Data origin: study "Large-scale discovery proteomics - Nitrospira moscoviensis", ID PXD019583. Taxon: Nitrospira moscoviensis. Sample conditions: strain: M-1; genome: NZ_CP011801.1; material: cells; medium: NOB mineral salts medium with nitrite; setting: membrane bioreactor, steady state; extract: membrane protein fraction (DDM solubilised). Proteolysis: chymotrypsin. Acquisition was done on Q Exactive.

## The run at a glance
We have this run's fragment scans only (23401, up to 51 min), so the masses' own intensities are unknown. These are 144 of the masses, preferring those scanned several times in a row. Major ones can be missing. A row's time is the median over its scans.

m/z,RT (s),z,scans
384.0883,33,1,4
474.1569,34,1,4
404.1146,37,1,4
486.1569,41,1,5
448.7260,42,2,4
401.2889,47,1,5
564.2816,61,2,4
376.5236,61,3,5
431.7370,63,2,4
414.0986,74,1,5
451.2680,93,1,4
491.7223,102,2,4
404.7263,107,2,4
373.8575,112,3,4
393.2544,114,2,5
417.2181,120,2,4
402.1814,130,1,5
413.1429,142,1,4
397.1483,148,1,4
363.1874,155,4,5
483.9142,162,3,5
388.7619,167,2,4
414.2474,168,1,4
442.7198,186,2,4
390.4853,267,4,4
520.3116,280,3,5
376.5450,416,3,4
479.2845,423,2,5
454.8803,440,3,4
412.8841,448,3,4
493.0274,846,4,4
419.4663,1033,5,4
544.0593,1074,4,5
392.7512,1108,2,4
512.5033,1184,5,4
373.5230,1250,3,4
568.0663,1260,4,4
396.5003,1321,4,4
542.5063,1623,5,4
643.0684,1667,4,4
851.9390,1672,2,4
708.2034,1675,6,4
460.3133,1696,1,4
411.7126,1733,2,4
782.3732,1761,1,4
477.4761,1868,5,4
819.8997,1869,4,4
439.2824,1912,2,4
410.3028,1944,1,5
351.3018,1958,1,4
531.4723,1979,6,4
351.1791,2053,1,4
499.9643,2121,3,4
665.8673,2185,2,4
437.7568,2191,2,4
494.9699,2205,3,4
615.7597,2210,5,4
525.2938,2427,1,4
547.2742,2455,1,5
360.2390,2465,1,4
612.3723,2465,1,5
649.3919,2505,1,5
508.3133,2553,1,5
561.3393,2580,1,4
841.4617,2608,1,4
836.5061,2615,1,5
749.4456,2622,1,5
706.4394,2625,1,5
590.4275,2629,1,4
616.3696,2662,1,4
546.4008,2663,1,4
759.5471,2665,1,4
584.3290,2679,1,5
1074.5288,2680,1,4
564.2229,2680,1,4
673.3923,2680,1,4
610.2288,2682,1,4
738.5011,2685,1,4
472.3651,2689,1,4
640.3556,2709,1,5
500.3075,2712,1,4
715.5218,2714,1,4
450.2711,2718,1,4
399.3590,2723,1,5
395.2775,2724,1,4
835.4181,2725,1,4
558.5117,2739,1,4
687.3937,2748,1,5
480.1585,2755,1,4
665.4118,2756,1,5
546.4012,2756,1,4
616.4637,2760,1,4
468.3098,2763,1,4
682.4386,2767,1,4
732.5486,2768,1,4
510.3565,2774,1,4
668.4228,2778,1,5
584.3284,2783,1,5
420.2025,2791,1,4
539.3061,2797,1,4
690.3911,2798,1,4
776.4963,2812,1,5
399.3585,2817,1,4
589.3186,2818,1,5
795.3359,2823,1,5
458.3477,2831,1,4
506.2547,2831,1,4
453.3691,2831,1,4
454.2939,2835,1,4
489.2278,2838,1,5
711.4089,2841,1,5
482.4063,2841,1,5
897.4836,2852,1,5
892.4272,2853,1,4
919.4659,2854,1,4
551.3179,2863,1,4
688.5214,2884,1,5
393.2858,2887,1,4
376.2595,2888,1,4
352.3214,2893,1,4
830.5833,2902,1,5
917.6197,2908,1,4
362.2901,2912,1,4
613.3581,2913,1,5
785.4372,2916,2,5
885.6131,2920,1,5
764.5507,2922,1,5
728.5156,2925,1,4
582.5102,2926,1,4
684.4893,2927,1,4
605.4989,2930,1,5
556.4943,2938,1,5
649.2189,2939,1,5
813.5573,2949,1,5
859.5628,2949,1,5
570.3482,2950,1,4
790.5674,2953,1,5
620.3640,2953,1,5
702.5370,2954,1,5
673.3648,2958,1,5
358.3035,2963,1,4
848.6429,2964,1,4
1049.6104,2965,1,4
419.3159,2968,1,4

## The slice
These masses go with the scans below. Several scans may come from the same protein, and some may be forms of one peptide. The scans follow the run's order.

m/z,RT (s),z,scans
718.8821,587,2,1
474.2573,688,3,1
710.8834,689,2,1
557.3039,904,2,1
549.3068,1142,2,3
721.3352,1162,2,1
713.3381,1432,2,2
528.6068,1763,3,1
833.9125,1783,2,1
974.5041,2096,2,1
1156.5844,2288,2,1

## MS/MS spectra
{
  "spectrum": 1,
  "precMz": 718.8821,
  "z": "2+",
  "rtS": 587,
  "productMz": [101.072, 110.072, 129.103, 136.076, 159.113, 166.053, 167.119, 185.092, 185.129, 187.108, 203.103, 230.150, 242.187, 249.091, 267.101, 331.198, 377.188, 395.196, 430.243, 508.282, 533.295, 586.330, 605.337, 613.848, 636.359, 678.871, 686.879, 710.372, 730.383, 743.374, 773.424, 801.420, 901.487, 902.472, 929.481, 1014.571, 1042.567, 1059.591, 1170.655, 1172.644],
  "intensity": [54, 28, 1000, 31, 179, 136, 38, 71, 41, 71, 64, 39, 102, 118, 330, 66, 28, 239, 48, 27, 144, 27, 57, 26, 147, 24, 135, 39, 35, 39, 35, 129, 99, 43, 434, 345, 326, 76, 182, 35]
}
Ions assigned: 166.053 (y1 +M(+15.99)) | 267.101 (y2 +T) | 395.196 (y3 +K) | 508.282 (y4 +I) | 187.108 (b2 +SV) | 430.243 (b4 +SR) | 586.330 (b6 +VG) | 730.383 (b8 +GS) | 801.420 (b9 +A) | 929.481 (b10 +Q) | 1042.567 (b11 +I) | 1170.655 (b12 +K) | 636.359 (b13²⁺ +T) | 203.103 (y2-CH4SO) | 249.091 (y2-H2O) | 331.198 (y3-CH4SO) | 377.188 (y3-H2O) | 159.113 (a2) | 773.424 (a9) | 901.487 (a10) | 1014.571 (a11) | 686.879 (parent-CH4SO²⁺) | 710.372 (parent-NH3²⁺) | 230.150 (int. KT) | 242.187 (int. IK) | 101.072 (imm. Q)
Peptide call: SVSRVGGSAQIKTM(+15.99) (99%)

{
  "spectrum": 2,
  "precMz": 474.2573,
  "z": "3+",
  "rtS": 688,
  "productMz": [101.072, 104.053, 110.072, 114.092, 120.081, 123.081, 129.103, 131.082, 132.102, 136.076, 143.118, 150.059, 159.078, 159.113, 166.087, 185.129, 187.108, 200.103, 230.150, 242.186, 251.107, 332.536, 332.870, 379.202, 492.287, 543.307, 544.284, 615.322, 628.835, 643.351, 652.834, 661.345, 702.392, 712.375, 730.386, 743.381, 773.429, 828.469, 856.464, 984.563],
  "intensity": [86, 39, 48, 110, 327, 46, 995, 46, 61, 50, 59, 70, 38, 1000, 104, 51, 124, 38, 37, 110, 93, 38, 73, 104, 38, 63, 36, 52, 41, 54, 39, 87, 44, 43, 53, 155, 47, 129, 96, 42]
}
Against scan 1, this peptide measures about 16.00 Da lighter. Shared peaks include that scan's b2 and b8. Moved by the same mass: that scan's y1 to 150.059, y2 to 251.107, y3 to 379.202, y4 to 492.287.
Ions assigned: 150.059 (y1 +M) | 251.107 (y2 +T) | 379.202 (y3 +K) | 492.287 (y4 +I) | 187.108 (b2 +SV) | 643.351 (b7) | 730.386 (b8 +S) | 712.375 (b8-H2O) | 159.113 (a2) | 702.392 (a8) | 101.072 (imm. Q) | 104.053 (imm. M)
Peptide call: SVSRVGGSAQIKTM (99%)

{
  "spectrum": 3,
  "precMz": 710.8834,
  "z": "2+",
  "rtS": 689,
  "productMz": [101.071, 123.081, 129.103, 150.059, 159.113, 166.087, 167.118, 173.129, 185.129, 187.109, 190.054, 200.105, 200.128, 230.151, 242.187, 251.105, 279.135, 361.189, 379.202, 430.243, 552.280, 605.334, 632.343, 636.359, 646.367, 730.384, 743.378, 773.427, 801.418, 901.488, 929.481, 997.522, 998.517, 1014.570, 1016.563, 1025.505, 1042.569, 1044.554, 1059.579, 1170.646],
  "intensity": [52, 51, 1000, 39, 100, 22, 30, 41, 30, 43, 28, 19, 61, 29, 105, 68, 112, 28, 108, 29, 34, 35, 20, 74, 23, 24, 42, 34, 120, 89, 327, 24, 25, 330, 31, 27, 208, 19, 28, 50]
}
Same neutral mass as scan 2, in a different charge state and at about the same time. The peaks in common include scan 2's b2, b8, y1, y2 and y3.
Ions assigned: 150.059 (y1 +M) | 251.105 (y2 +T) | 379.202 (y3 +K) | 187.109 (b2 +SV) | 430.243 (b4 +SR) | 730.384 (b8) | 801.418 (b9 +A) | 929.481 (b10 +Q) | 1042.569 (b11 +I) | 1170.646 (b12 +K) | 636.359 (b13²⁺ +T) | 361.189 (y3-H2O) | 159.113 (a2) | 773.427 (a9) | 901.488 (a10) | 1014.570 (a11) | 101.071 (imm. Q)
Peptide call: SVSRVGGSAQIKTM (99%)

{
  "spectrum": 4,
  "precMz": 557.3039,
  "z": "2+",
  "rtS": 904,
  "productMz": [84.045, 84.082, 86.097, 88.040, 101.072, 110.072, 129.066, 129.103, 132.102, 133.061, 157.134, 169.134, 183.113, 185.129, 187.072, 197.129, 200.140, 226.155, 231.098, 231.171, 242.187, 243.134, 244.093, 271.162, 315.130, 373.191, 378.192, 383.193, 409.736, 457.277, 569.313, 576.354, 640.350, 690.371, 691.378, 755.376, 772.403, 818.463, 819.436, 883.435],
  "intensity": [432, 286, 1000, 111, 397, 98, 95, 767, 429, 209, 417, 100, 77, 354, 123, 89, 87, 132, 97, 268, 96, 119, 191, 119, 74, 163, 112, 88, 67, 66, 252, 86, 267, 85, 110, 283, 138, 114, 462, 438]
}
Ions assigned: 132.102 (y1 +L) | 231.171 (y2 +V) | 226.155 (b2 +KP) | 373.191 (b3 +M(+15.99)) | 569.313 (b5 +PV) | 640.350 (b6 +A) | 755.376 (b7 +D) | 378.192 (b7²⁺) | 883.435 (b8 +Q) | 576.354 (b6-CH4SO) | 691.378 (b7-CH4SO) | 819.436 (b8-CH4SO) | 315.130 (int. ADQ) | 383.193 (int. PVAD) | 84.045 (imm. Q-NH3) | 84.082 (imm. K-NH3) | 86.097 (imm. L/I) | 88.040 (imm. D) | 101.072 (imm. Q)
Peptide call: KPM(+15.99)PVADQVL (99%)

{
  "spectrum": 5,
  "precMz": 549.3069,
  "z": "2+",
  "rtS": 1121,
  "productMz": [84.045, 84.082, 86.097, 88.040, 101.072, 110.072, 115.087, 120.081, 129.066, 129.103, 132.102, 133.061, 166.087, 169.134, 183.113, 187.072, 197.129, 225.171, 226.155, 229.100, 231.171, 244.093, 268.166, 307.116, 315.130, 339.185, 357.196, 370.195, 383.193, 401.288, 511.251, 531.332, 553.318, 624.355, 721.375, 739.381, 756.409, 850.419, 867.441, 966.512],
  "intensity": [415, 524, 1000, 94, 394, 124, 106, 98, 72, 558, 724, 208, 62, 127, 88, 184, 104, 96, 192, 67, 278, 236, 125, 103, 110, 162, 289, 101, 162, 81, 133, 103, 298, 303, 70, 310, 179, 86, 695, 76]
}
Compared with scan 4, the neutral mass is about 15.99 Da lighter. Shared peaks include that scan's b2, y1 and y2. Shifted by that mass, divided by the ion's charge: scan 4's b3 to 357.196, b5 to 553.318, b6 to 624.355, b7 to 739.381, b7²⁺ to 370.195.
Ions assigned: 132.102 (y1 +L) | 231.171 (y2 +V) | 226.155 (b2 +KP) | 357.196 (b3 +M) | 553.318 (b5 +PV) | 624.355 (b6 +A) | 739.381 (b7 +D) | 370.195 (b7²⁺) | 867.441 (b8 +Q) | 966.512 (b9 +V) | 339.185 (b3-H2O) | 721.375 (b7-H2O) | 850.419 (b8-NH3) | 169.134 (int. PV-CO) | 187.072 (int. AD) | 197.129 (int. PV) | 229.100 (int. PM) | 244.093 (int. DQ) | 268.166 (int. PVA) | 315.130 (int. ADQ) | 383.193 (int. PVAD) | 511.251 (int. PVADQ) | 84.045 (imm. Q-NH3) | 84.082 (imm. K-NH3) | 86.097 (imm. L/I) | 88.040 (imm. D) | 101.072 (imm. Q)
Peptide call: KPMPVADQVL (99%)

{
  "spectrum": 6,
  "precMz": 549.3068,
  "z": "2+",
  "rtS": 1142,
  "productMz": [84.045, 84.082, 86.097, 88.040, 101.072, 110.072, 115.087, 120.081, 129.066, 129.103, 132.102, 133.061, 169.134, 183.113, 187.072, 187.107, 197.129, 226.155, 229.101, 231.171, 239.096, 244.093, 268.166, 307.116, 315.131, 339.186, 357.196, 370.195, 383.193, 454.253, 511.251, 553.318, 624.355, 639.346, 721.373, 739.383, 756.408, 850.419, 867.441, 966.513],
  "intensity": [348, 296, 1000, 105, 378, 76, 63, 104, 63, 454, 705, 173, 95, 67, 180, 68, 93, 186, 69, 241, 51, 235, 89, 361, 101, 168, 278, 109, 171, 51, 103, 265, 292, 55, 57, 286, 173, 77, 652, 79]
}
The same precursor as scan 5 and at about the same time. Shared peaks include that scan's b5, b6, b7, b7²⁺, b8, b9, y1 and y2.
Ions assigned: 132.102 (y1 +L) | 231.171 (y2 +V) | 226.155 (b2 +KP) | 357.196 (b3 +M) | 454.253 (b4 +P) | 553.318 (b5 +V) | 624.355 (b6 +A) | 739.383 (b7 +D) | 370.195 (b7²⁺) | 867.441 (b8 +Q) | 966.513 (b9 +V) | 339.186 (b3-H2O) | 721.373 (b7-H2O) | 850.419 (b8-NH3) | 169.134 (int. PV-CO) | 187.072 (int. AD) | 197.129 (int. PV) | 229.101 (int. PM) | 244.093 (int. DQ) | 268.166 (int. PVA) | 315.131 (int. ADQ) | 383.193 (int. PVAD) | 511.251 (int. PVADQ) | 84.045 (imm. Q-NH3) | 84.082 (imm. K-NH3) | 86.097 (imm. L/I) | 88.040 (imm. D) | 101.072 (imm. Q)
Peptide call: KPMPVADQVL (99%)

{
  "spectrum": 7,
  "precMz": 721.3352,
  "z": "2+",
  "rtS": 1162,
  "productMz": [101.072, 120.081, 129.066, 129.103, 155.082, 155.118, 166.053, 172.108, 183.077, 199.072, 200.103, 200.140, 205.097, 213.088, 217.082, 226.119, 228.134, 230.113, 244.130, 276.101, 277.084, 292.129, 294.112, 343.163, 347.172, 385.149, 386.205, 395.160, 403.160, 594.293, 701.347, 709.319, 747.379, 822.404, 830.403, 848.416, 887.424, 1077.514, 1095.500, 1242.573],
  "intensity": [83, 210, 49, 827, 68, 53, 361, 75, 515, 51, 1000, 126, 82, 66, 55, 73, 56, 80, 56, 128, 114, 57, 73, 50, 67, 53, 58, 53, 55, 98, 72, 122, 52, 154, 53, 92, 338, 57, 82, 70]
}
Ions assigned: 166.053 (y1 +M(+15.99)) | 294.112 (y2 +Q) | 395.160 (y3 +T) | 594.293 (y5 +KA) | 709.319 (y6 +D) | 822.404 (y7 +L) | 1095.500 (y10 +GSE) | 1242.573 (y11 +F) | 200.103 (b2 +AQ) | 347.172 (b3 +F) | 230.113 (y2-CH4SO) | 276.101 (y2-H2O) | 277.084 (y2-NH3) | 183.077 (b2-NH3) | 172.108 (a2) | 199.072 (int. SE-H2O) | 200.140 (int. KA) | 205.097 (int. FG) | 217.082 (int. SE) | 244.130 (int. DK) | 292.129 (int. FGS) | 101.072 (imm. Q) | 120.081 (imm. F)
Peptide call: AQFGSELDKATQM(+15.99) (99%)

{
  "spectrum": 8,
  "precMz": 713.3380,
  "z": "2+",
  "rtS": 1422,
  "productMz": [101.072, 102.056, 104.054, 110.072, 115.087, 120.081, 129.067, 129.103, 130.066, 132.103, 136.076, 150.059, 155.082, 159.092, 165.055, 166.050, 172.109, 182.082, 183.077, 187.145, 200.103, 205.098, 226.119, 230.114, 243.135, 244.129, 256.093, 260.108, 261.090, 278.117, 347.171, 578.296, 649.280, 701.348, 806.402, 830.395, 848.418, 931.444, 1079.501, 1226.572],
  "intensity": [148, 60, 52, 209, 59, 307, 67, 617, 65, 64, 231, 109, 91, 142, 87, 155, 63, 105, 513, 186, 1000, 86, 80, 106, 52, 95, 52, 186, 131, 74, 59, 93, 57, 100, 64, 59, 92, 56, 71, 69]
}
Compared with scan 7, the neutral mass is about 15.99 Da lighter. Recurring here: that scan's b2 and b3. Shifted by that mass: that scan's y1 to 150.059, y2 to 278.117, y5 to 578.296, y7 to 806.402, y10 to 1079.501.
Ions assigned: 150.059 (y1 +M) | 278.117 (y2 +Q) | 578.296 (y5 +KAT) | 806.402 (y7 +LD) | 1079.501 (y10 +GSE) | 1226.572 (y11 +F) | 200.103 (b2 +AQ) | 347.171 (b3 +F) | 260.108 (y2-H2O) | 261.090 (y2-NH3) | 183.077 (b2-NH3) | 172.109 (a2) | 205.098 (int. FG) | 230.114 (int. TQ) | 243.135 (int. EL) | 244.129 (int. DK) | 101.072 (imm. Q) | 102.056 (imm. E) | 104.054 (imm. M) | 120.081 (imm. F)
Peptide call: AQFGSELDKATQM (99%)

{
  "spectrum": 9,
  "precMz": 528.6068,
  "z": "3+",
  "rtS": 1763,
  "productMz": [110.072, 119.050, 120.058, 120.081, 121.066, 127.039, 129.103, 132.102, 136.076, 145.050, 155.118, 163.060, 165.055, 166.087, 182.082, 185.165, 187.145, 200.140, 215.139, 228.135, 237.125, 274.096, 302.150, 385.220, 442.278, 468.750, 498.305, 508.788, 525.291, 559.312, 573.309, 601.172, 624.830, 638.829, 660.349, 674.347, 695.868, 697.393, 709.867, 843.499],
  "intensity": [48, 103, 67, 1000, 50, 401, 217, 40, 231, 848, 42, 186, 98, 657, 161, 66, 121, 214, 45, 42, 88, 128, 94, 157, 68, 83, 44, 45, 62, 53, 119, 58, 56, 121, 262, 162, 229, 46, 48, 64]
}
Ions assigned: 166.087 (y1 +F) | 237.125 (y2 +A) | 385.220 (b3 +RLD) | 498.305 (b4 +L) | 508.788 (b8²⁺) | 573.309 (b9²⁺ +E) | 638.829 (b10²⁺ +M) | 674.347 (b11²⁺ +A) | 709.867 (b12²⁺ +A) | 120.081 (imm. F) | 136.076 (imm. Y)
Peptide call: RLDLAQYREMAAF (99%)

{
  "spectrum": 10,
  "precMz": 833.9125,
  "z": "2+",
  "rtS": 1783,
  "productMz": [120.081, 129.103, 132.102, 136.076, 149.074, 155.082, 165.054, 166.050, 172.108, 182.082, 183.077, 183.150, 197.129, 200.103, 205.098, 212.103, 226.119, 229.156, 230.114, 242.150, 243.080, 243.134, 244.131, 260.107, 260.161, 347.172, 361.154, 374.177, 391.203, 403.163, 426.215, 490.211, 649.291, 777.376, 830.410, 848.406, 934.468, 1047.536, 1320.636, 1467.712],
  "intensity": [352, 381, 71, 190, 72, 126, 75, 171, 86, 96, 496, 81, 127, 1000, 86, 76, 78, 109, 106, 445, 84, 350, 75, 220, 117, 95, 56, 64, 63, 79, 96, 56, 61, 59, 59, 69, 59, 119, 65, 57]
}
Against scan 8, the neutral mass is about 241.15 Da heavier. Shared peaks include scan 8's b2 and b3. Shifted by that mass: that scan's y1 to 391.203 (y3 here), y10 to 1320.636 (y12 here), y11 to 1467.712 (y13 here).
Ions assigned: 132.102 (y1 +L) | 260.161 (y2 +Q) | 391.203 (y3 +M) | 934.468 (y8) | 1320.636 (y12) | 1467.712 (y13 +F) | 200.103 (b2 +AQ) | 347.172 (b3 +F) | 242.150 (y2-H2O) | 243.134 (y2-NH3) | 374.177 (y3-NH3) | 183.077 (b2-NH3) | 172.108 (a2) | 205.098 (int. FG) | 212.103 (int. TQ-H2O) | 230.114 (int. TQ) | 244.131 (int. DK) | 260.107 (int. QM) | 361.154 (int. TQM) | 120.081 (imm. F)
Peptide call: AQFGSELDKATQMQL (99%)

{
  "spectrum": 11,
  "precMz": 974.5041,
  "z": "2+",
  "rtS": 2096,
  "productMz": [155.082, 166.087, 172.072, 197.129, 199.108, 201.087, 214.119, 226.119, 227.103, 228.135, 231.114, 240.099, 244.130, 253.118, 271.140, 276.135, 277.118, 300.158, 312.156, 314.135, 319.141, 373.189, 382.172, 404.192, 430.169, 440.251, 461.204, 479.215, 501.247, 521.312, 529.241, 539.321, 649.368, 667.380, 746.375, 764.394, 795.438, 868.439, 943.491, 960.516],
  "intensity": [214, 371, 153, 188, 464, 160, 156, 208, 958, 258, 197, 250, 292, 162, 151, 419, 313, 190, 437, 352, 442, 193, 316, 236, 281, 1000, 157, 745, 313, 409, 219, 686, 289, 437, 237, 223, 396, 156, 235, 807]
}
Ions assigned: 166.087 (y1 +F) | 649.368 (y5) | 764.394 (y6 +D) | 960.516 (y8 +PV) | 228.135 (b3 +AGV) | 276.135 (y2-H2O) | 277.118 (y2-NH3) | 404.192 (y3-H2O) | 943.491 (y8-NH3) | 382.172 (b5-NH3) | 529.241 (b6-NH3) | 271.140 (int. GVN) | 312.156 (int. DVP) | 319.141 (int. NGF) | 440.251 (int. PVDK) | 539.321 (int. PVDKV) | 667.380 (int. PVDKVQ)
Peptide call: AGVNGFLDDVPVDKVQQF (90%)

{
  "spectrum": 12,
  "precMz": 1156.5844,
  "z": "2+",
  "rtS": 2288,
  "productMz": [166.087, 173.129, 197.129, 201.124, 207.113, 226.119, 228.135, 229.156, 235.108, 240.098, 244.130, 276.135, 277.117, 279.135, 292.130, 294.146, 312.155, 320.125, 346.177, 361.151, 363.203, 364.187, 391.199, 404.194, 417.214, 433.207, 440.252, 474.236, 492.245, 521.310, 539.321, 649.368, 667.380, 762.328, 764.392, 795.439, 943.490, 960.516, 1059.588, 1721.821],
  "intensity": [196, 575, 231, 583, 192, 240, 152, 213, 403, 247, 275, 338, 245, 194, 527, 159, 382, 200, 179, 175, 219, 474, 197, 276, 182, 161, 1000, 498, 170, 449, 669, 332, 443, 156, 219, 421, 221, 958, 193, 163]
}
Relative to scan 11, the neutral mass is about 364.16 Da heavier. Recurring here: that scan's y1, y5, y6 and y8.
Ions assigned: 166.087 (y1 +F) | 294.146 (y2 +Q) | 649.368 (y5 +KVQ) | 764.392 (y6 +D) | 960.516 (y8 +PV) | 1059.588 (y9 +V) | 201.124 (b2 +SI) | 364.187 (b3 +Y) | 492.245 (b5 +AG) | 276.135 (y2-H2O) | 277.117 (y2-NH3) | 404.194 (y3-H2O) | 943.490 (y8-NH3) | 346.177 (b3-H2O) | 417.214 (b4-H2O) | 474.236 (b5-H2O) | 173.129 (a2) | 197.129 (int. VP) | 207.113 (int. YA-CO) | 228.135 (int. VQ) | 235.108 (int. YA) | 244.130 (int. DK) | 292.130 (int. YAG) | 312.155 (int. DVP) | 320.125 (int. N(+0.98)GF) | 391.199 (int. YAGV) | 433.207 (int. N(+0.98)GFL) | 440.252 (int. PVDK) | 539.321 (int. PVDKV) | 667.380 (int. PVDKVQ)
Peptide call: SIYAGVN(+0.98)GFLDDVPVDKVQQF (80%); else SIYAGVNGFLDDVPVDKVQQF with an M+1 precursor (5%)

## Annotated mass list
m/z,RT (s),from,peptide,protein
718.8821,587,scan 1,SVSRVGGSAQIKTM(+15.99),atpA
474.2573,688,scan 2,SVSRVGGSAQIKTM,atpA
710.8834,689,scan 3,SVSRVGGSAQIKTM,atpA
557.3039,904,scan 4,KPM(+15.99)PVADQVL,atpA
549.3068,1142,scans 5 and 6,KPMPVADQVL,atpA
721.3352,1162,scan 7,AQFGSELDKATQM(+15.99),atpA
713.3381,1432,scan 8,AQFGSELDKATQM,atpA
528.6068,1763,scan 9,RLDLAQYREMAAF,atpA
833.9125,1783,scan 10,AQFGSELDKATQMQL,atpA
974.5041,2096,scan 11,AGVNGFLDDVPVDKVQQF,atpA
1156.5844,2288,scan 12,SIYAGVN(+0.98)GFLDDVPVDKVQQF (uncertain),atpA

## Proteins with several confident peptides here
- Scans 1, 2, 3, 4, 5, 6, 7, 8, 9, 10, 11 and 12: 7 peptides of ATP synthase subunit alpha (atpA, A0A0K2G725). These scans cover residues 362-375, 383-410 and 426-456 of its 505 residues.